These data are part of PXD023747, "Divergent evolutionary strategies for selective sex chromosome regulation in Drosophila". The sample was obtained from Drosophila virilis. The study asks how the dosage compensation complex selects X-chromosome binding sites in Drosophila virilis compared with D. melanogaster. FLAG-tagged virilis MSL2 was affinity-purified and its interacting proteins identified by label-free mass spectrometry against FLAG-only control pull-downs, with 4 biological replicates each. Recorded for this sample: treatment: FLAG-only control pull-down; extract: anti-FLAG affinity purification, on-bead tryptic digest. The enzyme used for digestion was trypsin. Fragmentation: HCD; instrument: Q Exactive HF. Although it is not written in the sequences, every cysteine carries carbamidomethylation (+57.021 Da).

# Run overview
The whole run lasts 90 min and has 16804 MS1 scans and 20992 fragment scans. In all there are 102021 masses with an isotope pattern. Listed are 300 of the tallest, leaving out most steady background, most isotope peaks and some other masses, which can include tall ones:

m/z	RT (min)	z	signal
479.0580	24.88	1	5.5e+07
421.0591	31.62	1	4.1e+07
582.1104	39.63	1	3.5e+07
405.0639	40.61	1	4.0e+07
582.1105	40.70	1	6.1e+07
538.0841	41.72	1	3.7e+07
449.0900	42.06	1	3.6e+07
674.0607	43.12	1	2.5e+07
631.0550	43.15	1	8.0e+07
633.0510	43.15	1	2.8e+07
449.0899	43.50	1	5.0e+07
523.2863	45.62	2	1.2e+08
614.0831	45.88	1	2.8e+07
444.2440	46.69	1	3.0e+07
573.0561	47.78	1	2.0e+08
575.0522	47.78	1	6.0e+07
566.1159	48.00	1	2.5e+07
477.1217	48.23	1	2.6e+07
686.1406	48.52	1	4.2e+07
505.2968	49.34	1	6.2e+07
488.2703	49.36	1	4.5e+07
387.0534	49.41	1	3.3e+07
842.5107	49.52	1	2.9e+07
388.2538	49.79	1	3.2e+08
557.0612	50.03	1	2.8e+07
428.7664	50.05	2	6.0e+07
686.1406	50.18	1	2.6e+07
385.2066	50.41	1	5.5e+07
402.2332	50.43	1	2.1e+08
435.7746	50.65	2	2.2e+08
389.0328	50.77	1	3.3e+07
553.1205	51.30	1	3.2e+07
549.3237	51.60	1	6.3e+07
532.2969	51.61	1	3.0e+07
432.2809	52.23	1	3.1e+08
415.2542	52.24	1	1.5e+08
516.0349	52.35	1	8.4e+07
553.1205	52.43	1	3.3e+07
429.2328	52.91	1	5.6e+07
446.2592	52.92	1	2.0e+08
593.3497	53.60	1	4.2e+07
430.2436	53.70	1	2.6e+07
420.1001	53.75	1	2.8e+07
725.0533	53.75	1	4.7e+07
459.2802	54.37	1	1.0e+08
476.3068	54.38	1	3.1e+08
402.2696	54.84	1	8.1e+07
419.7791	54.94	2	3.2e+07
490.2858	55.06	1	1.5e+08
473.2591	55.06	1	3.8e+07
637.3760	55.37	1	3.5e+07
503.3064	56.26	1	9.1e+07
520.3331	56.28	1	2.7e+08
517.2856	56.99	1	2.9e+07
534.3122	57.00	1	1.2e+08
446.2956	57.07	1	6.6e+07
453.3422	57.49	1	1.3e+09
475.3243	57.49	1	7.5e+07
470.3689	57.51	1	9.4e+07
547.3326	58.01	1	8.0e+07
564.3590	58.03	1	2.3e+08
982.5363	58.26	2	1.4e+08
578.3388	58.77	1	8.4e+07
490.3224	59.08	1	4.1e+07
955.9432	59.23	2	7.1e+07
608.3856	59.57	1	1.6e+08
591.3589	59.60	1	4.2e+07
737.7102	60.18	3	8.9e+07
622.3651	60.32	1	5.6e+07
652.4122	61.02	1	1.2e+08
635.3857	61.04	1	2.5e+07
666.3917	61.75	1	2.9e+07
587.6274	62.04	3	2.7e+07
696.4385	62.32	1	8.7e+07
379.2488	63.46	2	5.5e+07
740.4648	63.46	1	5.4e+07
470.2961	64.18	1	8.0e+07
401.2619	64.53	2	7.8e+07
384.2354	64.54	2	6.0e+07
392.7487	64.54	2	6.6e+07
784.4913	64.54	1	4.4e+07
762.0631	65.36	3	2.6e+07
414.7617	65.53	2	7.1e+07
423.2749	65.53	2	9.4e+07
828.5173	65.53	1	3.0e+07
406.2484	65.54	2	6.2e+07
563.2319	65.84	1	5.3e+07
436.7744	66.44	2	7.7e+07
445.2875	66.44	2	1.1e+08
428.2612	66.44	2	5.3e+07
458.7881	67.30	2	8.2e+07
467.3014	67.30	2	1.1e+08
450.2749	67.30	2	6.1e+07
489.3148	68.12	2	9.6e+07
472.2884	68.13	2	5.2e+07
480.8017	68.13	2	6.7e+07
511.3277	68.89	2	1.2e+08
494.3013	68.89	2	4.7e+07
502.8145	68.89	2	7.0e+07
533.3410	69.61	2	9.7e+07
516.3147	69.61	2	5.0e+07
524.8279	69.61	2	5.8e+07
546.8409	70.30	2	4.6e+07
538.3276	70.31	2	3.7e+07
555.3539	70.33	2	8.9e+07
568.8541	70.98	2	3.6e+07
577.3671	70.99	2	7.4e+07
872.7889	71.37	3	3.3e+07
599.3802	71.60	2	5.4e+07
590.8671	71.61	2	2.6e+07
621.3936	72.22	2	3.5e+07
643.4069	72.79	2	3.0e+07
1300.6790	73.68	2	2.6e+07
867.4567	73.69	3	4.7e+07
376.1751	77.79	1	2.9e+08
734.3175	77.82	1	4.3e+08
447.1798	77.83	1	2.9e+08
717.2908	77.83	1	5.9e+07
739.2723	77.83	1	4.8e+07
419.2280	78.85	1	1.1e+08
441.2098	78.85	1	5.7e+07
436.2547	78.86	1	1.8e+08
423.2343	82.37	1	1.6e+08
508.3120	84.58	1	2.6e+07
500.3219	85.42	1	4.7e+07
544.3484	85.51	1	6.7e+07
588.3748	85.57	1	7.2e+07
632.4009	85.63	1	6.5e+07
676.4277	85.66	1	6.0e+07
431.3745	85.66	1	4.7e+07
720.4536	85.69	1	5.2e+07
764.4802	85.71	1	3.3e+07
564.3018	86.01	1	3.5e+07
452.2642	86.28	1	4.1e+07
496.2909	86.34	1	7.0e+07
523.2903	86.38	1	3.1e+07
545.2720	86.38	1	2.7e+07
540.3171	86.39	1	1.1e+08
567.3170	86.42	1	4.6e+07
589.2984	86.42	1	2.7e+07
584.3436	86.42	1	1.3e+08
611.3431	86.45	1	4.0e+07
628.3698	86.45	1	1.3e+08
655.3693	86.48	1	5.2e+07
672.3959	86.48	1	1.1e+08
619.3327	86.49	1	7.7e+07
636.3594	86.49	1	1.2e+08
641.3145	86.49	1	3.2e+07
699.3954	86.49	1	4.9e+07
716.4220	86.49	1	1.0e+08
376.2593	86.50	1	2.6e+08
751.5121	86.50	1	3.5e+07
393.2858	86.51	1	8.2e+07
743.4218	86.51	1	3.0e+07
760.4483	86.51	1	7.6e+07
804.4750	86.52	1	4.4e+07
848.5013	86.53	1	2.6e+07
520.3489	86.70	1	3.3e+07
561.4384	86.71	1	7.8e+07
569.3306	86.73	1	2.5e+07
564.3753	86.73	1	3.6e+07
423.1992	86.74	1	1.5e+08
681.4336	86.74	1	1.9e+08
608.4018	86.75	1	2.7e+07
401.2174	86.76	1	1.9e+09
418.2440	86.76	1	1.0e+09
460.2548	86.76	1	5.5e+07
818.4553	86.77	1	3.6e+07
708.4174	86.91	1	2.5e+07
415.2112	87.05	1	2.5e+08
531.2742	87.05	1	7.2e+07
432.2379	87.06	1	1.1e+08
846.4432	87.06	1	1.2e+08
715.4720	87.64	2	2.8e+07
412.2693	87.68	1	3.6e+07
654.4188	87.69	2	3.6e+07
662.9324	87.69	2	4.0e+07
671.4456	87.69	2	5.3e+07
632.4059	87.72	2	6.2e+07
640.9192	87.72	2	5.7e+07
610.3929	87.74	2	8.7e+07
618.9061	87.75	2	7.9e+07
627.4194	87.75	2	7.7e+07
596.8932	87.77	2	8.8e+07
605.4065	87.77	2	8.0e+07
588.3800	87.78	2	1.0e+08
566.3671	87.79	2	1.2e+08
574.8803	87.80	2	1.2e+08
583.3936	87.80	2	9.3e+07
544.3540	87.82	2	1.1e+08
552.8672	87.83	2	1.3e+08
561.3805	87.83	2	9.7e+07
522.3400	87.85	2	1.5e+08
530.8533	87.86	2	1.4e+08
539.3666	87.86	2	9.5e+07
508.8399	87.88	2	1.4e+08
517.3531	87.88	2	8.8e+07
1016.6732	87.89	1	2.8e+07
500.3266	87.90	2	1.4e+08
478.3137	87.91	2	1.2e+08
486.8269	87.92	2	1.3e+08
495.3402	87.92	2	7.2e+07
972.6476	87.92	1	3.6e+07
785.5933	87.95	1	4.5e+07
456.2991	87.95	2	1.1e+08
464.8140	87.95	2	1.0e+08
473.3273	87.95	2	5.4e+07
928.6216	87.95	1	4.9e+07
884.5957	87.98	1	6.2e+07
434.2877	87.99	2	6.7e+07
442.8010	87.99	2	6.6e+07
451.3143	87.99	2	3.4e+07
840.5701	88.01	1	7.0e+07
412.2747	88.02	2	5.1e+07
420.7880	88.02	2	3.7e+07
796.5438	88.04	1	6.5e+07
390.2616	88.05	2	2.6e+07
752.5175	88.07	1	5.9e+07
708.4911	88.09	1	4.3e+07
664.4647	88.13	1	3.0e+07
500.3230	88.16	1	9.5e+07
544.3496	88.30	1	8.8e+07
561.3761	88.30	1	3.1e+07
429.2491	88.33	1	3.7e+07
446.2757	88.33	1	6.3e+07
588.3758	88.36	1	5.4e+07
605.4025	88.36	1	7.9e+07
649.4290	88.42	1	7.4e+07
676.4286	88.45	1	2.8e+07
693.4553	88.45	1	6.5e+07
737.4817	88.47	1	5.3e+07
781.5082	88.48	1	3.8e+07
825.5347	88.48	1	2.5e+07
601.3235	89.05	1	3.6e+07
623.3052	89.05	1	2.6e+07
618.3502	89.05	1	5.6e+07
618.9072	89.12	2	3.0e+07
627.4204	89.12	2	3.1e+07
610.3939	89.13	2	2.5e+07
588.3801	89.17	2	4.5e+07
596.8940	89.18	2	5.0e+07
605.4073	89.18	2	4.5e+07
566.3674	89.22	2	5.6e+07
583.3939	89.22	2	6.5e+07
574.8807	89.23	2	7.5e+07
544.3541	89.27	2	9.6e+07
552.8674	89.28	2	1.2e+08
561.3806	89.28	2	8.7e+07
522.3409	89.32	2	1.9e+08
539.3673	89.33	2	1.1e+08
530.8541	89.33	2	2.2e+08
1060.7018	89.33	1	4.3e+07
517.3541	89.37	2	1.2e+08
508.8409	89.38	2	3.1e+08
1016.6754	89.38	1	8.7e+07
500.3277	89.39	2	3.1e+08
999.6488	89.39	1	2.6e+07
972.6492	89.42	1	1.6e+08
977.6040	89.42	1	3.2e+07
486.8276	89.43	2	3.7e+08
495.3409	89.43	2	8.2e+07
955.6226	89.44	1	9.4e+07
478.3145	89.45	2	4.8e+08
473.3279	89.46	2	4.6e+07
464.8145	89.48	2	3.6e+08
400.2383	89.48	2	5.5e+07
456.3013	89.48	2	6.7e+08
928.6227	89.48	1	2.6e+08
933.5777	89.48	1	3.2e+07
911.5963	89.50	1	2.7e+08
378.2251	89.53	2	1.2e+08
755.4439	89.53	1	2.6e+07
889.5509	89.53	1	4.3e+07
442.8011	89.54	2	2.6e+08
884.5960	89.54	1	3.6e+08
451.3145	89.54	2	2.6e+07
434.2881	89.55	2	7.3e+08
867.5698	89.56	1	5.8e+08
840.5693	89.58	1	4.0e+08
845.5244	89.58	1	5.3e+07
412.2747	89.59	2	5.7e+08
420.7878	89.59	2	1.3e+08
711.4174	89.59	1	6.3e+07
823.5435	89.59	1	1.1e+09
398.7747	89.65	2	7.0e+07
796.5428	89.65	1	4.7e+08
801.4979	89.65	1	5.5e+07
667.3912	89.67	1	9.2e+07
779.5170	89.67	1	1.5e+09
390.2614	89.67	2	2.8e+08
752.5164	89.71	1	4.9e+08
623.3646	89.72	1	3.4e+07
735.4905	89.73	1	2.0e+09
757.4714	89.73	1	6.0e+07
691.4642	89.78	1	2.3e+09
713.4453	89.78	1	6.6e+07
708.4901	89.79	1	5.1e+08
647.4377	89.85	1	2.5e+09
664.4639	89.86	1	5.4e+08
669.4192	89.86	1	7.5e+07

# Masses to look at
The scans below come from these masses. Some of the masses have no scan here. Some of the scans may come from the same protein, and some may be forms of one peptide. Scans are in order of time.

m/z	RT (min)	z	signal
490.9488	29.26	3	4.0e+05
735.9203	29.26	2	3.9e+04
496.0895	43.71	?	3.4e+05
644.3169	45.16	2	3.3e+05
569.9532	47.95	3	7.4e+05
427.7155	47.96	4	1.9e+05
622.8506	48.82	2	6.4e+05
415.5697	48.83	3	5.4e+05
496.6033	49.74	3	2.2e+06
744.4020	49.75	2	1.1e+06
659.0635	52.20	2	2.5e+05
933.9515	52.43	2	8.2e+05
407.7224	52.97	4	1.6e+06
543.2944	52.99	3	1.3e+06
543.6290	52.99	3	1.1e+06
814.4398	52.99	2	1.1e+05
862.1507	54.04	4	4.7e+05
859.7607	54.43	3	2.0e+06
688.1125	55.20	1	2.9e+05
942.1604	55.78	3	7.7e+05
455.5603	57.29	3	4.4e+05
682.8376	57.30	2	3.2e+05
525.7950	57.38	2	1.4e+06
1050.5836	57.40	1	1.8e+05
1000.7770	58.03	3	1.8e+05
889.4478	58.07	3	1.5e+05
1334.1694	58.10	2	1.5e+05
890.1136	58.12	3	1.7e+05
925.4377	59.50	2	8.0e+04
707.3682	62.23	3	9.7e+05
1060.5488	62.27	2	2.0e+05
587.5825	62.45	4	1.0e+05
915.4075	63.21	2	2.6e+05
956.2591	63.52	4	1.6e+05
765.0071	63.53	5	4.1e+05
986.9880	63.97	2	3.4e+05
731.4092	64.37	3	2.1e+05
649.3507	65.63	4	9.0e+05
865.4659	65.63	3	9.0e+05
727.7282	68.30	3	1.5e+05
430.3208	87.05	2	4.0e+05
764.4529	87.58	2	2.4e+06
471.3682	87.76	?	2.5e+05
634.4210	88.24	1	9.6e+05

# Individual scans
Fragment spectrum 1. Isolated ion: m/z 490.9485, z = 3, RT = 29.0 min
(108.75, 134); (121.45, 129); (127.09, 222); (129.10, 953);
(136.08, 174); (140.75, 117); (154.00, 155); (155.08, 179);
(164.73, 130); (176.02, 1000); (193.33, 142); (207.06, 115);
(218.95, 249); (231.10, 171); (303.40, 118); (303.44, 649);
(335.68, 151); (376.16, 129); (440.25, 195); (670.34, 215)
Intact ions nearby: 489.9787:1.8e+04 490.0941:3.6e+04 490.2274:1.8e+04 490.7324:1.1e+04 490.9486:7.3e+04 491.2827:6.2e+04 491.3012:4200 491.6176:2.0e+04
Plausible peptides:
- KGPVYKKPVDKPD, 60%
- something else, 40%
Protein: [histone H3]-lysine(36) N-trimethyltransferase (Dvir\GJ13235, B4LGJ8), if the peptide is right
Matched peaks: [(136.08, "Y immonium"), (231.10, "y2"), (335.68, "y6^2"), (670.34, "y6")]

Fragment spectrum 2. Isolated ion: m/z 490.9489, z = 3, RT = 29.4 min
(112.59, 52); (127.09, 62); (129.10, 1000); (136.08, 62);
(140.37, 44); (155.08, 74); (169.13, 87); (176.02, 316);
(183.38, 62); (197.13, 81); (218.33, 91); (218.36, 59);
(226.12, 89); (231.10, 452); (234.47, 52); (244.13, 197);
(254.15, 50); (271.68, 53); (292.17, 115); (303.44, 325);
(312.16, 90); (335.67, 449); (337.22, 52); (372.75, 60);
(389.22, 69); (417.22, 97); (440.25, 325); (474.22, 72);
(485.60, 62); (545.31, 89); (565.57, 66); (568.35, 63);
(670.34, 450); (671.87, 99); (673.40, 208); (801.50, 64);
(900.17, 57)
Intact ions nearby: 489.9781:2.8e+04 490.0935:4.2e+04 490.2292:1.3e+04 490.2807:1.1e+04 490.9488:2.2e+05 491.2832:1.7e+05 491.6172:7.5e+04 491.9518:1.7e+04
Plausible peptides:
- KGPVYKKPVDKPD, 99%
Protein: [histone H3]-lysine(36) N-trimethyltransferase (Dvir\GJ13235, B4LGJ8)
Matched peaks: [(136.08, "Y immonium"), (231.10, "y2"), (254.15, "internal GPV"), (312.16, "internal PVD"), (335.67, "y6^2"), (417.22, "internal GPVY"), (440.25, "internal KPVD"), (474.22, "y4"), (545.31, "b5"), (670.34, "y6"), (671.87, "y12^2"), (673.40, "b6"), (801.50, "b7")]

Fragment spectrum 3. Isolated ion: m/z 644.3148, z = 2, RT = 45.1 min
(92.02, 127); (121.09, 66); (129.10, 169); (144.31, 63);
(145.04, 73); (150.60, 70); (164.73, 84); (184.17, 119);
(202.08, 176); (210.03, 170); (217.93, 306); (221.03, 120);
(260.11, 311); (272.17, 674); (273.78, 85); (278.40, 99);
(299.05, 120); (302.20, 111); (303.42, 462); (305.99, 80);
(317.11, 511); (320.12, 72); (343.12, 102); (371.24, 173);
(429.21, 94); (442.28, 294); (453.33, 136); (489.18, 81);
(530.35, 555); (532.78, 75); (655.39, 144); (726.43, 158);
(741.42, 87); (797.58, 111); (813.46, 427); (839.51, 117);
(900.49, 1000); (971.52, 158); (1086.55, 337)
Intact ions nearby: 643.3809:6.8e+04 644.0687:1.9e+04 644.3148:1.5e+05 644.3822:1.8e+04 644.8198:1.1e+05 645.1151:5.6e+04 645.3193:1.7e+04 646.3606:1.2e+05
Plausible peptides:
- SNDASSANVAVPR, 90%
Protein: [histone H3]-trimethyl-L-lysine(4) demethylase (Dvir\GJ12537, B4LR76)
Matched peaks: [(202.08, "b2"), (272.17, "y2"), (317.11, "b3"), (371.24, "y3"), (442.28, "y4"), (655.39, "y6"), (726.43, "y7"), (813.46, "y8"), (900.49, "y9"), (971.52, "y10"), (1086.55, "y11")]

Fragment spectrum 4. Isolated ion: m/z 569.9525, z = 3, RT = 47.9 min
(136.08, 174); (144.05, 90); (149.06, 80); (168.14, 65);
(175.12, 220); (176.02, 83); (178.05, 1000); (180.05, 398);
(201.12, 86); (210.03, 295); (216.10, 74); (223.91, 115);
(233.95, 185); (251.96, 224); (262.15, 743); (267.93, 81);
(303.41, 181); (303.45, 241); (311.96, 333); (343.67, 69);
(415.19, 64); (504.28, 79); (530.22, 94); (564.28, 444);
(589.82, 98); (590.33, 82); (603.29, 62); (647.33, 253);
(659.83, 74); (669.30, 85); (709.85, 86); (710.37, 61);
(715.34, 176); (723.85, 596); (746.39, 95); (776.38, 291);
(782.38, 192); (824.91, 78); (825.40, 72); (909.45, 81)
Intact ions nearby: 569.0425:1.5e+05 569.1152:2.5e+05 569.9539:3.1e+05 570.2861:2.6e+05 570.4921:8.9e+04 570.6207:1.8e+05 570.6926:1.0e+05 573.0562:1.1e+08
Plausible peptides:
- REEDRLYNQLESR, 99%
Protein: [histone H3]-lysine(36) N-trimethyltransferase (Dvir\GJ13235, B4LGJ8)
Matched peaks: [(136.08, "Y immonium"), (175.12, "y1"), (262.15, "y2"), (343.67, "b5^2"), (415.19, "b3"), (504.28, "y4"), (530.22, "b4"), (564.28, "parent-NH3^3"), (589.82, "y9^2"), (647.33, "y10^2"), (669.30, "b5-NH3"), (715.34, "b11-NH3^2"), (723.85, "b11^2"), (746.39, "y6"), (776.38, "y12^2"), (782.38, "b6-NH3"), (909.45, "y7")]

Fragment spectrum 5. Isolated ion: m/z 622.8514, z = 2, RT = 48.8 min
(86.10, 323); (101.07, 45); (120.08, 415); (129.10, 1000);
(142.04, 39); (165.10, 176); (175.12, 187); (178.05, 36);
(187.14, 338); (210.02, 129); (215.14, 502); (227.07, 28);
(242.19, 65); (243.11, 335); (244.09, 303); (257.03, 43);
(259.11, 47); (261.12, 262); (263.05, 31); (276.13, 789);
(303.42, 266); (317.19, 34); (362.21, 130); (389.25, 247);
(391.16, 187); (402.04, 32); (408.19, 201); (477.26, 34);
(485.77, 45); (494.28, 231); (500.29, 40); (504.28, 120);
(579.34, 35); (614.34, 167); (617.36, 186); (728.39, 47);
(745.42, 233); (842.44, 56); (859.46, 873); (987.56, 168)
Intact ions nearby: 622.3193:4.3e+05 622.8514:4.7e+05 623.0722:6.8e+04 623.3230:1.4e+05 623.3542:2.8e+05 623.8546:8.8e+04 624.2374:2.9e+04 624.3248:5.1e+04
Plausible peptides:
- SGLKNQLDTLR, 99%
Protein: [histone H3]-lysine(36) N-trimethyltransferase (Dvir\GJ13235, B4LGJ8)
Matched peaks: [(86.10, "L/I immonium"), (101.07, "Q immonium"), (175.12, "y1"), (362.21, "b7-H2O^2"), (389.25, "y3"), (485.77, "y8-NH3^2"), (494.28, "y8^2"), (500.29, "b5"), (504.28, "y4"), (579.34, "y10^2"), (614.34, "parent-NH3^2"), (617.36, "y5"), (728.39, "y6-NH3"), (745.42, "y6"), (842.44, "y7-NH3"), (859.46, "y7"), (987.56, "y8")]

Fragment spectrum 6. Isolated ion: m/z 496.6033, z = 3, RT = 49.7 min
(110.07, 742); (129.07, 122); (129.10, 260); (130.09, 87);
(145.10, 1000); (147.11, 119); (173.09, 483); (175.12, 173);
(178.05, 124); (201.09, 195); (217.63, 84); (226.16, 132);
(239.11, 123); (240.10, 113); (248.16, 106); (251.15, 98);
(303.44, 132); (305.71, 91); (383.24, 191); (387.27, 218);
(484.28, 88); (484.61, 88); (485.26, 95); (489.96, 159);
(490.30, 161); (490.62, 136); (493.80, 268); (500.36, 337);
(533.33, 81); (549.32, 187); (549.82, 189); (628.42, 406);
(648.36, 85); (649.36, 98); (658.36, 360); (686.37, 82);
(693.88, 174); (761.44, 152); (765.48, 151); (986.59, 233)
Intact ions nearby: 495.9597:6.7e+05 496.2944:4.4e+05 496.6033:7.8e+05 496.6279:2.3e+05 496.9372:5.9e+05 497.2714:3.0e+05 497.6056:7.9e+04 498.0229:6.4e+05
Plausible peptides:
- TAAEEPKLDLATTK, 99%
Protein: [histone H3]-lysine(36) N-trimethyltransferase (Dvir\GJ13235, B4LGJ8)
Matched peaks: [(129.10, "y1-H2O"), (130.09, "y1-NH3"), (145.10, "a2"), (147.11, "y1"), (173.09, "b2"), (201.09, "internal AE"), (226.16, "internal PK"), (248.16, "y2"), (493.80, "y9^2"), (533.33, "y5"), (549.32, "y10-H2O^2"), (549.82, "y10-H2O^2 iso1"), (648.36, "y6"), (649.36, "y12-H2O^2"), (658.36, "y12^2"), (693.88, "y13^2"), (761.44, "y7"), (986.59, "y9")]
Probable co-eluting peptide: QQLHTLHQIVLR, charge 3, m/z 495.96; its peaks: y1 175.12, y3 387.27, y4 500.36, y5 628.42, y6 765.48

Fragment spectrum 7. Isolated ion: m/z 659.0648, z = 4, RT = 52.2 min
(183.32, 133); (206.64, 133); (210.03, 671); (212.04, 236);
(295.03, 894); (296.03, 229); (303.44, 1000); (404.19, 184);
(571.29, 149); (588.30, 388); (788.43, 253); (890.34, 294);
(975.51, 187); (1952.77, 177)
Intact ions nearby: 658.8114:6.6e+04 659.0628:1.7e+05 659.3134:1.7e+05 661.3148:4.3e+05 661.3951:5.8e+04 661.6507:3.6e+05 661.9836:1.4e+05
Plausible peptides:
- YINHSCDPNAETQKWTVNGELR isolated at M+1, 60%
- something else, 40%
Protein: [histone H3]-lysine(36) N-trimethyltransferase (Dvir\GJ13235, B4LGJ8), if the peptide is right
Matched peaks: [(571.29, "y5-NH3"), (588.30, "y5"), (788.43, "y7"), (890.34, "b7")]

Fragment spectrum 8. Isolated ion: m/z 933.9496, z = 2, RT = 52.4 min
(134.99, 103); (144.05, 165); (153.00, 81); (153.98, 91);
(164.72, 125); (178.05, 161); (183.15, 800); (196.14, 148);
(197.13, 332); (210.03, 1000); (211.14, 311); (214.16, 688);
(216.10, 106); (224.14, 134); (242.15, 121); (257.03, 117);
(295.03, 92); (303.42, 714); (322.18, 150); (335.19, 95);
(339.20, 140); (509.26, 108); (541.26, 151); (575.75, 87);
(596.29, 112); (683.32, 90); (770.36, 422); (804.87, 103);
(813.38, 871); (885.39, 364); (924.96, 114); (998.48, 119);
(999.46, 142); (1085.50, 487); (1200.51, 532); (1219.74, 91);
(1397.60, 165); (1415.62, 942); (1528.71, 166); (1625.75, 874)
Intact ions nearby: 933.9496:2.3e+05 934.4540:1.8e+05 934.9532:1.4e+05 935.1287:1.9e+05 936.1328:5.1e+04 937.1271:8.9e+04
Plausible peptides:
- QLPISQDSLDSSSSSSTK, 99%
Protein: [histone H3]-lysine(36) N-trimethyltransferase (Dvir\GJ13235, B4LGJ8)
Matched peaks: [(183.15, "internal LP-CO"), (211.14, "internal LP"), (214.16, "a2"), (216.10, "internal SQ"), (224.14, "b2-H2O"), (242.15, "b2"), (322.18, "b3-NH3"), (335.19, "y3"), (339.20, "b3"), (509.26, "y5"), (541.26, "internal PISQD"), (596.29, "y6"), (683.32, "y7"), (770.36, "y8"), (804.87, "y16-NH3^2"), (813.38, "y16^2"), (885.39, "y9"), (924.96, "parent-H2O^2"), (1085.50, "y11"), (1200.51, "y12"), (1397.60, "y14-H2O"), (1415.62, "y14"), (1528.71, "y15"), (1625.75, "y16")]

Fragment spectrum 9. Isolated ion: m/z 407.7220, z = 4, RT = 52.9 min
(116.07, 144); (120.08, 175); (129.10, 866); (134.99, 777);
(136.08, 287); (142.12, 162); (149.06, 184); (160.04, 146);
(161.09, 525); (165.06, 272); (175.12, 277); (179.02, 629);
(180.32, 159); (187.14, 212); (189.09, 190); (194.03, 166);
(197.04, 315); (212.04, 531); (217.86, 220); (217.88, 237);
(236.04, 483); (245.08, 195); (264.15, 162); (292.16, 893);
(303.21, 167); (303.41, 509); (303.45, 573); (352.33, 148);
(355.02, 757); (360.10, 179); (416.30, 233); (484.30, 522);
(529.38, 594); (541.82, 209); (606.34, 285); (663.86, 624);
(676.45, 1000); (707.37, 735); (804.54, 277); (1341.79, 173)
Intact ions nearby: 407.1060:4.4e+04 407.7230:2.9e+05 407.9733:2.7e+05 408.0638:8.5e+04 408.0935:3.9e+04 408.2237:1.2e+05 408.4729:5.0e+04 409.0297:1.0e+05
Plausible peptides:
- ITSDEDYKFLIKR, 99%
Protein: [histone H3]-lysine(36) N-trimethyltransferase (Dvir\GJ13235, B4LGJ8)
Matched peaks: [(120.08, "F immonium"), (136.08, "Y immonium"), (175.12, "y1"), (187.14, "a2"), (303.21, "y2"), (360.10, "internal DED"), (416.30, "y3"), (484.30, "y7^2"), (529.38, "y4"), (541.82, "y8^2"), (606.34, "y9^2"), (663.86, "y10^2"), (676.45, "y5"), (707.37, "y11^2"), (804.54, "y6")]

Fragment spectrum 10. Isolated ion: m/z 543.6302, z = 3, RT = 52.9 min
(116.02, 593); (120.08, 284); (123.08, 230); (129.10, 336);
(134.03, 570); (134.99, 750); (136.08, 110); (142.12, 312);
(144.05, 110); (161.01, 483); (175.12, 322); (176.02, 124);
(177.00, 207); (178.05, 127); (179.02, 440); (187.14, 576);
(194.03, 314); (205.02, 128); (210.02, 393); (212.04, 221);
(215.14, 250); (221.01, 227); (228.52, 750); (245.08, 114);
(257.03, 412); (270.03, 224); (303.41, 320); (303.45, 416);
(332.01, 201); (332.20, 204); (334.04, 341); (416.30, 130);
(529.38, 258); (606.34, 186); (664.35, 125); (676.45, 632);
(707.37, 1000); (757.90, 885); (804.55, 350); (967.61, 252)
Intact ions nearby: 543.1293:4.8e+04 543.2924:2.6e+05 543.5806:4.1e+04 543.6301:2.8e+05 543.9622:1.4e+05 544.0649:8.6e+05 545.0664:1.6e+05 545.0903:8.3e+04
Plausible peptides:
- ITSDEDYKFLIKR isolated at M+1, 99%
Protein: [histone H3]-lysine(36) N-trimethyltransferase (Dvir\GJ13235, B4LGJ8)
Matched peaks: [(120.08, "F immonium"), (136.08, "Y immonium"), (175.12, "y1"), (187.14, "a2"), (215.14, "b2"), (416.30, "y3"), (529.38, "y4"), (606.34, "y9^2"), (676.45, "y5"), (707.37, "y11^2"), (757.90, "y12^2"), (804.55, "y6"), (967.61, "y7")]

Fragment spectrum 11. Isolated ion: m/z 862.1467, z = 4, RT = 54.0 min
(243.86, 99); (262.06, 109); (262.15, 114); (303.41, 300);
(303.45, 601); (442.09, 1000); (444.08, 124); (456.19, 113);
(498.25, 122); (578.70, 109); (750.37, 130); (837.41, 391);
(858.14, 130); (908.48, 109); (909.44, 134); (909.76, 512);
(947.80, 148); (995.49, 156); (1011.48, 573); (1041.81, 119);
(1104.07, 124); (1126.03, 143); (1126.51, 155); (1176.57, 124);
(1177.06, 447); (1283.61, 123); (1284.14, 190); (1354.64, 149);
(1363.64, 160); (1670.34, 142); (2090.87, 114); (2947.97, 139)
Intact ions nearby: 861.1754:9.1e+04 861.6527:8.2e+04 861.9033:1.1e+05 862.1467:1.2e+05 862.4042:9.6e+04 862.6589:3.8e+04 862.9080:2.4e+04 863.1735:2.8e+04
Plausible peptides:
- MSGNN(+0.98)TICTITTQPKEWQGATESASGSKSESR isolated at M+1, 45%
- MSGN(+0.98)NTICTITTQPKEWQGATESASGSKSESR isolated at M+1, 40%
- something else, 15%
Protein: [histone H3]-lysine(36) N-trimethyltransferase (Dvir\GJ13235, B4LGJ8)
Matched peaks, taking the likeliest candidate: [(262.15, "y2"), (498.25, "y10^2"), (750.37, "y7"), (837.41, "y8"), (909.44, "y25^3"), (995.49, "y10"), (1011.48, "y19^2"), (1126.03, "y21^2"), (1176.57, "y22^2"), (1177.06, "y22^2 iso1"), (1283.61, "y24^2"), (1354.64, "y25-H2O^2"), (1363.64, "y25^2")]

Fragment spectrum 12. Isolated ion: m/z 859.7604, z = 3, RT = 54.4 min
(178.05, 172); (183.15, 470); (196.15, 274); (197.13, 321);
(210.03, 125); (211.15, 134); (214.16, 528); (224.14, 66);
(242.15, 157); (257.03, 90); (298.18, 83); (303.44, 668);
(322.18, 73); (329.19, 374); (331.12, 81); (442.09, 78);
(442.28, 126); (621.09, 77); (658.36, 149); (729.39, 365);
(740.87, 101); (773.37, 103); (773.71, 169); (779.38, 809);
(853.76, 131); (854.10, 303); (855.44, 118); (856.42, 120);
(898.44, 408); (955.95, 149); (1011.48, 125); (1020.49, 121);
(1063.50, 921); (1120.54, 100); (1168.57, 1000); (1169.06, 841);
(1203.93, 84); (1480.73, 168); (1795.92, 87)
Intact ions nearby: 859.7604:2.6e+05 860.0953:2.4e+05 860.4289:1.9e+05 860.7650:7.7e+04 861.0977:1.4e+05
Relative to scan 8, this peptide measures about 710.37 Da heavier. The peaks in common include that scan's b2. Moved by the same mass, divided by the ion's charge: that scan's y8 to 1480.73 (y15 here), y16^2 to 1168.57 (y23^2 here).
Plausible peptides:
- QLPISQDSLDSSSSSSTKASELPGR, 90%
Protein: [histone H3]-lysine(36) N-trimethyltransferase (Dvir\GJ13235, B4LGJ8)
Matched peaks: [(183.15, "internal LP-CO"), (211.15, "internal LP"), (214.16, "a2"), (224.14, "b2-H2O"), (242.15, "b2"), (298.18, "internal PIS"), (322.18, "b3-NH3"), (329.19, "y3"), (442.28, "y4"), (658.36, "y6"), (729.39, "y7"), (740.87, "y15^2"), (779.38, "y23^3"), (853.76, "parent-H2O^3"), (854.10, "parent-H2O^3 iso1"), (898.44, "y18^2"), (955.95, "y19^2"), (1011.48, "y20-NH3^2"), (1063.50, "y21^2"), (1168.57, "y23^2"), (1480.73, "y15")]

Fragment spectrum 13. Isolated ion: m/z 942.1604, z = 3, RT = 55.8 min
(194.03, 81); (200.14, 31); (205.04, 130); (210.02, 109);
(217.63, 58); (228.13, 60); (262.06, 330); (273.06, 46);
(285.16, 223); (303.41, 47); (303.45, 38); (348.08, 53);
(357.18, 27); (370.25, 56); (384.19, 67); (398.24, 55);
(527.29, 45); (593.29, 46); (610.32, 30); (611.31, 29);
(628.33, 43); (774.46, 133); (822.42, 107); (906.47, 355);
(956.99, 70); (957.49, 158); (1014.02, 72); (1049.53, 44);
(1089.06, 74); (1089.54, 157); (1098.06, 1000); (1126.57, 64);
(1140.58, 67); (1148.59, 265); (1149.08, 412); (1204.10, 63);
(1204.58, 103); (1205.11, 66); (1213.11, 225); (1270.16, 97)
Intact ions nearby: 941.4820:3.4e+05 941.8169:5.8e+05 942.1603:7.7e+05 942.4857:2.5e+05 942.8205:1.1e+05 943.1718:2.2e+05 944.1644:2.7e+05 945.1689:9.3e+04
Plausible peptides:
- VANLETPANTPAPSPVGSTEDLSSGVRR isolated at M+2, 90%
Protein: [histone H3]-lysine(36) N-trimethyltransferase (Dvir\GJ13235, B4LGJ8)
Matched peaks: [(200.14, "internal NL-CO"), (228.13, "internal NL"), (285.16, "b3"), (357.18, "internal NLE"), (370.25, "a4"), (384.19, "internal TPAN"), (398.24, "b4"), (527.29, "b5"), (610.32, "b6-H2O"), (611.31, "b6-NH3"), (628.33, "b6"), (774.46, "y7"), (822.42, "y16^2"), (906.47, "y18^2"), (956.99, "y19^2"), (957.49, "y19^2 iso1"), (1014.02, "y20^2"), (1049.53, "y21^2"), (1089.06, "y22-H2O^2"), (1089.54, "y22-NH3^2"), (1098.06, "y22^2"), (1148.59, "y23^2"), (1204.10, "y24-H2O^2"), (1204.58, "y24-NH3^2"), (1213.11, "y24^2")]

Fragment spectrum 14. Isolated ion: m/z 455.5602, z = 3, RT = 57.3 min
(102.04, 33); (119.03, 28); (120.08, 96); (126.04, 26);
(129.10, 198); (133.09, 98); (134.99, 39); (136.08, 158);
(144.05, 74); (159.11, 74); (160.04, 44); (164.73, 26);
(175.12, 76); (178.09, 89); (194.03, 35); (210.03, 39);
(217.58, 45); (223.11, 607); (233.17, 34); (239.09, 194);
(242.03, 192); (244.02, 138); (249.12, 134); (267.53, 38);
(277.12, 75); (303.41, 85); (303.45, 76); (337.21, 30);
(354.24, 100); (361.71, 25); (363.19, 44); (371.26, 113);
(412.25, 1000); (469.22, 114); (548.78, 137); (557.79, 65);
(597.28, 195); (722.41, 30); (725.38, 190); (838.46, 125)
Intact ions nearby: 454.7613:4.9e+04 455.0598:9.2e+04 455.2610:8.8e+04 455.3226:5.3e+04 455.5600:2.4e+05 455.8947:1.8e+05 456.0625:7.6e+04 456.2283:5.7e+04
Plausible peptides:
- SYEFIKQYMR, 99%
Protein: [histone H3]-lysine(36) N-trimethyltransferase (Dvir\GJ13235, B4LGJ8)
Matched peaks: [(120.08, "F immonium"), (136.08, "Y immonium"), (175.12, "y1"), (223.11, "a2"), (363.19, "y5^2"), (469.22, "y3"), (548.78, "y8-H2O^2"), (557.79, "y8^2"), (597.28, "y4"), (725.38, "y5"), (838.46, "y6")]

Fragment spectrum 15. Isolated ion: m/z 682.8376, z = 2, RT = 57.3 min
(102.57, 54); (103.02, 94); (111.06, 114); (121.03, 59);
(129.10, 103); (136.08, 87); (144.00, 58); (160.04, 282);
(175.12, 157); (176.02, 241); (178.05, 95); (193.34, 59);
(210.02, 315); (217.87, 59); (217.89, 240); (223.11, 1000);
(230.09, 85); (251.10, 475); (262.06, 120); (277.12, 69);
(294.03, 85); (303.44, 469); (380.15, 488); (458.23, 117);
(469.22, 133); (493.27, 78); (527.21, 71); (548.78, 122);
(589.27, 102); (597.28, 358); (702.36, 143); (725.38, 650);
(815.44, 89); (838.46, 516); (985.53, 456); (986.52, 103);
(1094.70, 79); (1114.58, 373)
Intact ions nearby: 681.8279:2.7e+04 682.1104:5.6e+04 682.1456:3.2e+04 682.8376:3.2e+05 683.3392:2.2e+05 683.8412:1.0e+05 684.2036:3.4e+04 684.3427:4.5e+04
Same neutral mass as scan 14, at another charge and at about the same time. Shared peaks include that scan's y1, y3, y4, y5 and y6.
Plausible peptides:
- SYEFIKQYMR, 99%
Protein: [histone H3]-lysine(36) N-trimethyltransferase (Dvir\GJ13235, B4LGJ8)
Matched peaks: [(136.08, "Y immonium"), (175.12, "y1"), (223.11, "a2"), (251.10, "b2"), (277.12, "internal EF"), (380.15, "b3"), (469.22, "y3"), (493.27, "y7^2"), (548.78, "y8-H2O^2"), (597.28, "y4"), (725.38, "y5"), (838.46, "y6"), (985.53, "y7"), (1114.58, "y8")]

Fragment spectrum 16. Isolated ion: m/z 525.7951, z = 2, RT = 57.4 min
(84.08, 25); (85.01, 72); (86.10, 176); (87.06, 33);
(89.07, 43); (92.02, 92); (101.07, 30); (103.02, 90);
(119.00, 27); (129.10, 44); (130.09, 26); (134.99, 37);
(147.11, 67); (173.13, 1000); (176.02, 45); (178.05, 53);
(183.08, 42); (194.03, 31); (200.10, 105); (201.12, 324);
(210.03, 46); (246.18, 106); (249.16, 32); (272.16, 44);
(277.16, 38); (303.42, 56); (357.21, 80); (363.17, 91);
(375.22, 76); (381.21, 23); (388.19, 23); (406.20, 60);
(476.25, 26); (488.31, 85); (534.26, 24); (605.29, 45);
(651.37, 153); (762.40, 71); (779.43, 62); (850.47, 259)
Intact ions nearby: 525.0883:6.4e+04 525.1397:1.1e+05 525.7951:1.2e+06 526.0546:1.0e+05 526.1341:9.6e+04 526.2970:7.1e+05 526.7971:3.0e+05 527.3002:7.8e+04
Plausible peptides:
- SLAQYIEVK, 99%
Protein: [histone H3]-lysine(36) N-trimethyltransferase (Dvir\GJ13235, B4LGJ8)
Matched peaks: [(84.08, "K-NH3 immonium"), (86.10, "L/I immonium"), (101.07, "Q immonium"), (129.10, "y1-H2O"), (130.09, "y1-NH3"), (147.11, "y1"), (173.13, "a2"), (200.10, "internal AQ"), (201.12, "b2"), (246.18, "y2"), (249.16, "internal YI-CO"), (272.16, "b3"), (277.16, "internal YI"), (357.21, "y3-H2O"), (363.17, "internal AQY"), (375.22, "y3"), (381.21, "y6-H2O^2"), (388.19, "internal YIE-H2O"), (406.20, "internal YIE"), (476.25, "internal LAQY"), (488.31, "y4"), (534.26, "internal QYIE"), (651.37, "y5"), (762.40, "y6-NH3"), (779.43, "y6"), (850.47, "y7")]

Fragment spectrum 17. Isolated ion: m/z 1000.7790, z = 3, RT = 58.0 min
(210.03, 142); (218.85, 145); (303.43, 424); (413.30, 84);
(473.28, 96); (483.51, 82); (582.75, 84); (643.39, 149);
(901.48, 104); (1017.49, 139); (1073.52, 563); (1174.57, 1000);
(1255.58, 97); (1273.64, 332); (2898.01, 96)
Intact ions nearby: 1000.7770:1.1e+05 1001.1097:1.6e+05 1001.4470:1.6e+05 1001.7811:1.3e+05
Plausible peptides:
- QVSKENAEMQCDCFVTGDEEGLGQLR, 60%
- something else, 40%
Protein: [histone H3]-lysine(36) N-trimethyltransferase (Dvir\GJ13235, B4LGJ8), if the peptide is right
Matched peaks: [(473.28, "y4"), (643.39, "y6"), (901.48, "y8"), (1073.52, "y10"), (1174.57, "y11"), (1273.64, "y12")]

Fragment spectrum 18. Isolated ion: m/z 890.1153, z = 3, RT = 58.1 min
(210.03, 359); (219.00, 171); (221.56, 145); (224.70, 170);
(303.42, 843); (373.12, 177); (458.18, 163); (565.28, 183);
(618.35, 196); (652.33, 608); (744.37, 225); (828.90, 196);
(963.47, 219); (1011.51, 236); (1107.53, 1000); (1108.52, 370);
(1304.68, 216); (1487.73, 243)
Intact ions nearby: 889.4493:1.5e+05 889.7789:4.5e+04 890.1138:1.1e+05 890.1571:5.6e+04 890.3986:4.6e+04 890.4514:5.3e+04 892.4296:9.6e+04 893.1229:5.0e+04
Plausible peptides:
- VANLETPANTPAPSPVGSTEDLSSGVR isolated at M+2, 60%
- something else, 40%
Protein: [histone H3]-lysine(36) N-trimethyltransferase (Dvir\GJ13235, B4LGJ8), if the peptide is right
Matched peaks: [(618.35, "y6"), (652.33, "y13^2"), (744.37, "y15^2"), (963.47, "y9"), (1011.51, "b10"), (1107.53, "y11"), (1487.73, "y15")]

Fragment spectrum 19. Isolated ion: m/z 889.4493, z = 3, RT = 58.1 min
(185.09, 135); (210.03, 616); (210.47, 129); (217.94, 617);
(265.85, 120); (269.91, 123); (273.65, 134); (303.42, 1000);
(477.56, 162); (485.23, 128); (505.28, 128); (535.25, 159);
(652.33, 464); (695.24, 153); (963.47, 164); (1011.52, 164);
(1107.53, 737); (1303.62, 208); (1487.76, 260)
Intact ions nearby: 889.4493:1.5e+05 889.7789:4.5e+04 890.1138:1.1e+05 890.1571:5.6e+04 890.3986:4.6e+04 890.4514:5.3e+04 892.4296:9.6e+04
Plausible peptides:
- VANLETPANTPAPSPVGSTEDLSSGVR, 60%
- something else, 40%
Protein: [histone H3]-lysine(36) N-trimethyltransferase (Dvir\GJ13235, B4LGJ8), if the peptide is right
Matched peaks: [(505.28, "y5"), (652.33, "y13^2"), (963.47, "y9"), (1011.52, "b10"), (1107.53, "y11"), (1487.76, "y15")]

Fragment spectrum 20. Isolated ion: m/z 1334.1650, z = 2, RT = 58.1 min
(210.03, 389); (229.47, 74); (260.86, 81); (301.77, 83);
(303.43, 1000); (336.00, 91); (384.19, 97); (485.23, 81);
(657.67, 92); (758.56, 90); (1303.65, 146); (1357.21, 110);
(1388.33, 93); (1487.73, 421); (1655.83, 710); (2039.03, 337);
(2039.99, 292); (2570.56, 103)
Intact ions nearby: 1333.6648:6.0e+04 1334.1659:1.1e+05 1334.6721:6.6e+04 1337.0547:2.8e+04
Plausible peptides:
- VANLETPANTPAPSPVGSTEDLSSGVR isolated at M+1, 25%
- VANLETPAN(+0.98)TPAPSPVGSTEDLSSGVR, 20%
- VAN(+0.98)LETPANTPAPSPVGSTEDLSSGVR, 10%
- something else, 45%
A deamidated peptide is hard to tell from a heavier isotope of the unmodified one.
Protein: [histone H3]-lysine(36) N-trimethyltransferase (Dvir\GJ13235, B4LGJ8), if the peptide is right
Matched peaks, taking the likeliest candidate: [(384.19, "internal TPAN"), (1303.65, "y13"), (1487.73, "y15"), (1655.83, "y17"), (2039.03, "y21")]

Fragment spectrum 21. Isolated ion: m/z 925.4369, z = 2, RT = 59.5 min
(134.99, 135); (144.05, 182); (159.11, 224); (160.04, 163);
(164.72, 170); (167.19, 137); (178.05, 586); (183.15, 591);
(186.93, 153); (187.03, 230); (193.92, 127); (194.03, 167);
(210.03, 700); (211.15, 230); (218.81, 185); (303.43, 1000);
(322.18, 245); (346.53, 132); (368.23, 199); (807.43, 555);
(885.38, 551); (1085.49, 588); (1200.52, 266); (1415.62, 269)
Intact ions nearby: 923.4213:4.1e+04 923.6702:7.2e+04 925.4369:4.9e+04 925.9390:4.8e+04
Compared with scan 8, this peptide measures about 17.03 Da lighter. The peaks in common include that scan's y9, y11, y12 and y14. Shifted by that mass: that scan's b3 to 322.18.
Plausible peptides:
- (-17.03)-QLPISQDSLDSSSSSSTK, 90%
Protein: [histone H3]-lysine(36) N-trimethyltransferase (Dvir\GJ13235, B4LGJ8)
Matched peaks: [(322.18, "b3"), (885.38, "y9"), (1085.49, "y11"), (1200.52, "y12"), (1415.62, "y14")]

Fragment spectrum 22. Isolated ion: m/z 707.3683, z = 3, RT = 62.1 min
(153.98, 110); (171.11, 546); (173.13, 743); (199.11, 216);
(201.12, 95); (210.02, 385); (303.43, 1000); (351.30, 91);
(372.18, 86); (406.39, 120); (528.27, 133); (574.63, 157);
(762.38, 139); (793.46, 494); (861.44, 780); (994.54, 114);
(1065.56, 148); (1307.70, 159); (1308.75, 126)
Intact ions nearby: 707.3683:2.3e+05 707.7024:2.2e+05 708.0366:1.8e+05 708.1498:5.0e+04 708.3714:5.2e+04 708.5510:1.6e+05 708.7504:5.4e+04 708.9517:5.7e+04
Plausible peptides:
- SLPTPTSELEASNPLHDIAK, 90%
Protein: [histone H3]-lysine(36) N-trimethyltransferase (Dvir\GJ13235, B4LGJ8)
Matched peaks: [(171.11, "internal PT-CO"), (173.13, "a2"), (199.11, "internal PT"), (201.12, "b2"), (372.18, "internal ELE"), (528.27, "internal PTSEL"), (762.38, "y14^2"), (793.46, "y7"), (861.44, "y16^2"), (994.54, "y9"), (1065.56, "y10"), (1307.70, "y12")]

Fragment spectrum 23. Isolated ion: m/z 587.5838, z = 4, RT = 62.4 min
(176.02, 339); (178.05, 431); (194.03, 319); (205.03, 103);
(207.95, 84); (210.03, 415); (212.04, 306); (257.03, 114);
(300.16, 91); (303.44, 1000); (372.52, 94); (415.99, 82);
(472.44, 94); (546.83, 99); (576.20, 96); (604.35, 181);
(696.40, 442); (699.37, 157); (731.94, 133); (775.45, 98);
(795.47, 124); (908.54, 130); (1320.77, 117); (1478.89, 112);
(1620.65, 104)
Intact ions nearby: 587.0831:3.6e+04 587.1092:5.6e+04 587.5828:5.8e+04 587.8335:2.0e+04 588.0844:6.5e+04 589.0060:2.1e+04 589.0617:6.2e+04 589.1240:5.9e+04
Plausible peptides:
- KALSSPDVSAALDAILVQHQKR, 90%
Protein: [histone H3]-trimethyl-L-lysine(4) demethylase (Dvir\GJ12537, B4LR76)
Matched peaks: [(300.16, "internal ALD"), (546.83, "y9^2"), (604.35, "y10^2"), (696.40, "y5"), (699.37, "b7"), (731.94, "y13^2"), (775.45, "y14^2"), (795.47, "y6"), (908.54, "y7"), (1320.77, "y11")]

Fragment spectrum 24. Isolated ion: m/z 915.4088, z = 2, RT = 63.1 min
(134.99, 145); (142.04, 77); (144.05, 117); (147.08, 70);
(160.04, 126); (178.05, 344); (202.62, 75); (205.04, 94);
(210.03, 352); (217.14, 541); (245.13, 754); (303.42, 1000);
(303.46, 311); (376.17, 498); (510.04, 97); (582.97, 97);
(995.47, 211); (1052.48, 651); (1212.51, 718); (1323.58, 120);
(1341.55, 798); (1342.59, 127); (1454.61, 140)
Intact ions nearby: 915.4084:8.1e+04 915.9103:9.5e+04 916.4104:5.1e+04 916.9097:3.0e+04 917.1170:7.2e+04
Plausible peptides:
- MLMIECGPLCTYGER, 90%
Protein: [histone H3]-lysine(36) N-trimethyltransferase (Dvir\GJ13235, B4LGJ8)
Matched peaks: [(217.14, "a2"), (245.13, "b2"), (376.17, "b3"), (995.47, "y8"), (1052.48, "y9"), (1212.51, "y10"), (1341.55, "y11")]

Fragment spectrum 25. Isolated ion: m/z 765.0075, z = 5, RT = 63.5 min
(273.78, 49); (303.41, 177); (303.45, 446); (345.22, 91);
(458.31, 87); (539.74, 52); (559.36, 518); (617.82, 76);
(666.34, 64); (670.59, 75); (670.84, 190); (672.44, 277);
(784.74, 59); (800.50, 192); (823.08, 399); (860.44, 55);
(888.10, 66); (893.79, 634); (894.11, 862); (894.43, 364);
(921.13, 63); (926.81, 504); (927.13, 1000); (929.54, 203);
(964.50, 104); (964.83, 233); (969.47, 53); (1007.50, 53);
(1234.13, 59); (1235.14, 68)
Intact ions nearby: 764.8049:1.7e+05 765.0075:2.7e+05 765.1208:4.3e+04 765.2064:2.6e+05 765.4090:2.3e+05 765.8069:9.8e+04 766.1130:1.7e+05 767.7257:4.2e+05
Plausible peptides:
- WLRPSGGASGEKSATRKPDQLEDPDVLEQLTLLGR isolated at M+1, 90%
Protein: [histone H3]-lysine(36) N-trimethyltransferase (Dvir\GJ13235, B4LGJ8)
Matched peaks: [(345.22, "y3"), (458.31, "y4"), (559.36, "y5"), (672.44, "y6"), (784.74, "b22^3"), (800.50, "y7"), (823.08, "b23^3"), (893.79, "b25^3"), (926.81, "b26^3"), (929.54, "y8"), (964.50, "b27^3"), (1007.50, "b28^3"), (1234.13, "b23^2")]

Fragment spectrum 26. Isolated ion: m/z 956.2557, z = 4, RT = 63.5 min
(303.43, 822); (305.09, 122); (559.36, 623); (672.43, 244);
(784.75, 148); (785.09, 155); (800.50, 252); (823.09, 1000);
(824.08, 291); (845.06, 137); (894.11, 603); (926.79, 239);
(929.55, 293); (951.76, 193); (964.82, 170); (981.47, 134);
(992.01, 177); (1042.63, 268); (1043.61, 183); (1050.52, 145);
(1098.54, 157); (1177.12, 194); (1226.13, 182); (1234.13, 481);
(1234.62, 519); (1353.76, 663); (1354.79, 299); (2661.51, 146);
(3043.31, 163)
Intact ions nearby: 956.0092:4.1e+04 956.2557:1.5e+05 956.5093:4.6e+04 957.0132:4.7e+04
Plausible peptides:
- WLRPSGGASGEKSATRKPDQLEDPDVLEQLTLLGR isolated at M+2, 50%
- WLRPSGGASGEKSATRKPDQ(+0.98)LEDPDVLEQLTLLGR isolated at M+1, 10%
- something else, 40%
A deamidated peptide is hard to tell from a heavier isotope of the unmodified one.
Protein: [histone H3]-lysine(36) N-trimethyltransferase (Dvir\GJ13235, B4LGJ8), if the peptide is right
Matched peaks, taking the likeliest candidate: [(559.36, "y5"), (672.43, "y6"), (784.75, "b22^3"), (800.50, "y7"), (823.09, "b23^3"), (926.79, "b26^3"), (929.55, "y8"), (1042.63, "y9"), (1098.54, "b11"), (1234.13, "b23^2"), (1353.76, "y12")]

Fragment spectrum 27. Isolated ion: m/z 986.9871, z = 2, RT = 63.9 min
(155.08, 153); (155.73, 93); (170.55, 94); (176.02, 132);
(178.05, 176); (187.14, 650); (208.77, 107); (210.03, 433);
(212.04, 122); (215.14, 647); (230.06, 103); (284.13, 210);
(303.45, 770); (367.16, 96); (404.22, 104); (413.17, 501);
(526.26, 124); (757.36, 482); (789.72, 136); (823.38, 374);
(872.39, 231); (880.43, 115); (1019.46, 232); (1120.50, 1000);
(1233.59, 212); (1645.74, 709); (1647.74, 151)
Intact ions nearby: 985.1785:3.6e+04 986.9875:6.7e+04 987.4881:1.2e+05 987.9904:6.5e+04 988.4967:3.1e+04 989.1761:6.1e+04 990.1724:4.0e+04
Plausible peptides:
- TILPGEEITFDYQYQR, 90%
Protein: [histone H3]-lysine(36) N-trimethyltransferase (Dvir\GJ13235, B4LGJ8)
Matched peaks: [(155.08, "internal PG"), (187.14, "a2"), (215.14, "b2"), (284.13, "internal PGE"), (413.17, "internal PGEE"), (757.36, "y5"), (823.38, "y13^2"), (872.39, "y6"), (1019.46, "y7"), (1120.50, "y8"), (1233.59, "y9"), (1645.74, "y13")]

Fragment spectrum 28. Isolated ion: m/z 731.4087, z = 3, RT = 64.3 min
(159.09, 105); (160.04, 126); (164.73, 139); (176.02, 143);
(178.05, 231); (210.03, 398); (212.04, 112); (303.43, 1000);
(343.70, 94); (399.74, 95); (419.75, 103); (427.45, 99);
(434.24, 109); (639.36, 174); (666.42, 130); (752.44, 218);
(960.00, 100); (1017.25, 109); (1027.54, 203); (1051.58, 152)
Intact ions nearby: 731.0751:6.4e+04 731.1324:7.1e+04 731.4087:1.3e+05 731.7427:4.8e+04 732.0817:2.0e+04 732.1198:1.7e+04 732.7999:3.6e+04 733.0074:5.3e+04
Plausible peptides:
- KALSSPDVSAALDAILVQHQK isolated at M+1, 60%
- something else, 40%
Protein: [histone H3]-trimethyl-L-lysine(4) demethylase (Dvir\GJ12537, B4LR76), if the peptide is right
Matched peaks: [(434.24, "b9-H2O^2"), (639.36, "y5"), (752.44, "y6"), (1027.54, "b11"), (1051.58, "y9")]

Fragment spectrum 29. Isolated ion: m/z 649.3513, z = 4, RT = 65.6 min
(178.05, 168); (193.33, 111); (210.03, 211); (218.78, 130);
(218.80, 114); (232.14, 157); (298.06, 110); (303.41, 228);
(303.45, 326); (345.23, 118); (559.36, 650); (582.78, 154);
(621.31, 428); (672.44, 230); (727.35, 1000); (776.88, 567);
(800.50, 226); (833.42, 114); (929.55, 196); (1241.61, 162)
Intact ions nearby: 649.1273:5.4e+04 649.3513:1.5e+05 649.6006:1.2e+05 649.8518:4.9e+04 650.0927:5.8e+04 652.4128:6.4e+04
Plausible peptides:
- SATRKPDQLEDPDVLEQLTLLGR, 90%
Protein: [histone H3]-lysine(36) N-trimethyltransferase (Dvir\GJ13235, B4LGJ8)
Matched peaks: [(232.14, "y2"), (345.23, "y3"), (559.36, "y5"), (621.31, "b11^2"), (672.44, "y6"), (727.35, "b13^2"), (776.88, "b14^2"), (800.50, "y7"), (833.42, "b15^2"), (929.55, "y8"), (1241.61, "b11")]

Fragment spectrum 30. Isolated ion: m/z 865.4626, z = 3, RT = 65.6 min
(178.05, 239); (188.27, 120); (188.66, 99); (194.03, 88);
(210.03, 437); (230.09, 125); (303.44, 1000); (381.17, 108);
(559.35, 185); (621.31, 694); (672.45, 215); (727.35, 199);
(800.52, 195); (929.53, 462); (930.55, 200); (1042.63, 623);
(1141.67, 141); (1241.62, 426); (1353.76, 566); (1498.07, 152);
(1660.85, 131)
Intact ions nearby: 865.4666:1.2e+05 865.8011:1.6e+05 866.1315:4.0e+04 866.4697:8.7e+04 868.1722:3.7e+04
Same neutral mass as scan 29, at another charge and at about the same time. The peaks in common include that scan's b11, b11^2, b13^2, y5, y6 and y8.
Plausible peptides:
- SATRKPDQLEDPDVLEQLTLLGR, 90%
Protein: [histone H3]-lysine(36) N-trimethyltransferase (Dvir\GJ13235, B4LGJ8)
Matched peaks: [(559.35, "y5"), (621.31, "b11^2"), (672.45, "y6"), (727.35, "b13^2"), (929.53, "y8"), (1042.63, "y9"), (1241.62, "b11"), (1353.76, "y12")]

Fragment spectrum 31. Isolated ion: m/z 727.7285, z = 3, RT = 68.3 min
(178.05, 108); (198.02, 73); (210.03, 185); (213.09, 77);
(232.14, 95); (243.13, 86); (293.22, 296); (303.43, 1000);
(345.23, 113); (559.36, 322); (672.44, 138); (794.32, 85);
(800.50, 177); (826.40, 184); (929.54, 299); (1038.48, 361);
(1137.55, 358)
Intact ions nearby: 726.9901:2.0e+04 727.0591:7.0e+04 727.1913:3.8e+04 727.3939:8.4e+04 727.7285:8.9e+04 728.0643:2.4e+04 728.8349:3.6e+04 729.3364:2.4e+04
Plausible peptides:
- KPDQLEDPDVLEQLTLLGR isolated at M+2, 99%
Protein: [histone H3]-lysine(36) N-trimethyltransferase (Dvir\GJ13235, B4LGJ8)
Matched peaks: [(213.09, "internal PD"), (232.14, "y2"), (243.13, "internal LE"), (345.23, "y3"), (559.36, "y5"), (672.44, "y6"), (800.50, "y7"), (826.40, "b7"), (929.54, "y8"), (1038.48, "b9"), (1137.55, "b10")]

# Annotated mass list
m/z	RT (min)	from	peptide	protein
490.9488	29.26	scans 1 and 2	KGPVYKKPVDKPD	[histone H3]-lysine(36) N-trimethyltransferase (B4LGJ8)
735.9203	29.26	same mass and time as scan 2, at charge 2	KGPVYKKPVDKPD	[histone H3]-lysine(36) N-trimethyltransferase (B4LGJ8)
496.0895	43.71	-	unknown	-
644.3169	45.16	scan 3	SNDASSANVAVPR	[histone H3]-trimethyl-L-lysine(4) demethylase (B4LR76)
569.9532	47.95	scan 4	REEDRLYNQLESR	[histone H3]-lysine(36) N-trimethyltransferase (B4LGJ8)
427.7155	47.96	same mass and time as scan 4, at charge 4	REEDRLYNQLESR	[histone H3]-lysine(36) N-trimethyltransferase (B4LGJ8)
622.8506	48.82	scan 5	SGLKNQLDTLR	[histone H3]-lysine(36) N-trimethyltransferase (B4LGJ8)
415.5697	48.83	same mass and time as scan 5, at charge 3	SGLKNQLDTLR	[histone H3]-lysine(36) N-trimethyltransferase (B4LGJ8)
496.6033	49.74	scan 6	TAAEEPKLDLATTK	[histone H3]-lysine(36) N-trimethyltransferase (B4LGJ8)
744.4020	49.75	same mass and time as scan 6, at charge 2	TAAEEPKLDLATTK	[histone H3]-lysine(36) N-trimethyltransferase (B4LGJ8)
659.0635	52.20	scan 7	YINHSCDPNAETQKWTVNGELR isolated at M+1 (uncertain)	[histone H3]-lysine(36) N-trimethyltransferase (B4LGJ8), if the peptide is right
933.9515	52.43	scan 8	QLPISQDSLDSSSSSSTK	[histone H3]-lysine(36) N-trimethyltransferase (B4LGJ8)
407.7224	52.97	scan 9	ITSDEDYKFLIKR	[histone H3]-lysine(36) N-trimethyltransferase (B4LGJ8)
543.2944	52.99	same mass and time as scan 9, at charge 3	ITSDEDYKFLIKR	[histone H3]-lysine(36) N-trimethyltransferase (B4LGJ8)
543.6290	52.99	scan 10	ITSDEDYKFLIKR isolated at M+1	[histone H3]-lysine(36) N-trimethyltransferase (B4LGJ8)
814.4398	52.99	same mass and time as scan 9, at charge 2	ITSDEDYKFLIKR	[histone H3]-lysine(36) N-trimethyltransferase (B4LGJ8)
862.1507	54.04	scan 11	MSGNN(+0.98)TICTITTQPKEWQGATESASGSKSESR isolated at M+1 (uncertain)	[histone H3]-lysine(36) N-trimethyltransferase (B4LGJ8)
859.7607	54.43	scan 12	QLPISQDSLDSSSSSSTKASELPGR	[histone H3]-lysine(36) N-trimethyltransferase (B4LGJ8)
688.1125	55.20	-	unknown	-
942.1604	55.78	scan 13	VANLETPANTPAPSPVGSTEDLSSGVRR isolated at M+2	[histone H3]-lysine(36) N-trimethyltransferase (B4LGJ8)
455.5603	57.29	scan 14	SYEFIKQYMR	[histone H3]-lysine(36) N-trimethyltransferase (B4LGJ8)
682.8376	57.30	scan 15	SYEFIKQYMR	[histone H3]-lysine(36) N-trimethyltransferase (B4LGJ8)
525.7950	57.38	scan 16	SLAQYIEVK	[histone H3]-lysine(36) N-trimethyltransferase (B4LGJ8)
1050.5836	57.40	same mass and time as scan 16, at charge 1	SLAQYIEVK	[histone H3]-lysine(36) N-trimethyltransferase (B4LGJ8)
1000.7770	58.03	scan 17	QVSKENAEMQCDCFVTGDEEGLGQLR (uncertain)	[histone H3]-lysine(36) N-trimethyltransferase (B4LGJ8), if the peptide is right
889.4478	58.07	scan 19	VANLETPANTPAPSPVGSTEDLSSGVR (uncertain)	[histone H3]-lysine(36) N-trimethyltransferase (B4LGJ8), if the peptide is right
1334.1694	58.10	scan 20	VANLETPANTPAPSPVGSTEDLSSGVR isolated at M+1 (only a guess)	[histone H3]-lysine(36) N-trimethyltransferase (B4LGJ8), if the peptide is right
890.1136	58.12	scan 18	VANLETPANTPAPSPVGSTEDLSSGVR isolated at M+2 (uncertain)	[histone H3]-lysine(36) N-trimethyltransferase (B4LGJ8), if the peptide is right
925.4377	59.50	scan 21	(-17.03)-QLPISQDSLDSSSSSSTK	[histone H3]-lysine(36) N-trimethyltransferase (B4LGJ8)
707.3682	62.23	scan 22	SLPTPTSELEASNPLHDIAK	[histone H3]-lysine(36) N-trimethyltransferase (B4LGJ8)
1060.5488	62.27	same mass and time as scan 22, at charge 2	SLPTPTSELEASNPLHDIAK	[histone H3]-lysine(36) N-trimethyltransferase (B4LGJ8)
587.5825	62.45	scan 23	KALSSPDVSAALDAILVQHQKR	[histone H3]-trimethyl-L-lysine(4) demethylase (B4LR76)
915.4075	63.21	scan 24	MLMIECGPLCTYGER	[histone H3]-lysine(36) N-trimethyltransferase (B4LGJ8)
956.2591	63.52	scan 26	WLRPSGGASGEKSATRKPDQLEDPDVLEQLTLLGR isolated at M+2 (uncertain)	[histone H3]-lysine(36) N-trimethyltransferase (B4LGJ8), if the peptide is right
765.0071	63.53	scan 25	WLRPSGGASGEKSATRKPDQLEDPDVLEQLTLLGR isolated at M+1	[histone H3]-lysine(36) N-trimethyltransferase (B4LGJ8)
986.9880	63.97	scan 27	TILPGEEITFDYQYQR	[histone H3]-lysine(36) N-trimethyltransferase (B4LGJ8)
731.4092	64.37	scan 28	KALSSPDVSAALDAILVQHQK isolated at M+1 (uncertain)	[histone H3]-trimethyl-L-lysine(4) demethylase (B4LR76), if the peptide is right
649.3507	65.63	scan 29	SATRKPDQLEDPDVLEQLTLLGR	[histone H3]-lysine(36) N-trimethyltransferase (B4LGJ8)
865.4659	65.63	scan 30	SATRKPDQLEDPDVLEQLTLLGR	[histone H3]-lysine(36) N-trimethyltransferase (B4LGJ8)
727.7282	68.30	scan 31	KPDQLEDPDVLEQLTLLGR isolated at M+2	[histone H3]-lysine(36) N-trimethyltransferase (B4LGJ8)
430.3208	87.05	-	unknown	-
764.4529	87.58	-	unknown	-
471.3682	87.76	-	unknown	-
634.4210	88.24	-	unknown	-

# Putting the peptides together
- Scans 2, 4, 5, 6, 8, 9, 10, 11, 12, 13, 14, 15, 16, 21, 22, 24, 25, 27, 29, 30 and 31: 17 peptides of [histone H3]-lysine(36) N-trimethyltransferase (Dvir\GJ13235, B4LGJ8). These scans cover residues 661-674, 829-873, 919-946, 1047-1061, 1178-1193, 1285-1330, 1528-1559, 1742-1750, 1772-1784, 1940-1952, 1982-1991 and 1993-2005 of its 2005 residues. Scans 1, 7, 17, 18, 19, 20 and 26 may belong here too.
- Scans 3 and 23: 2 peptides of [histone H3]-trimethyl-L-lysine(4) demethylase (Dvir\GJ12537, B4LR76). These scans cover residues 1358-1379 and 1601-1613 of its 1856 residues. Scan 28 may belong here too.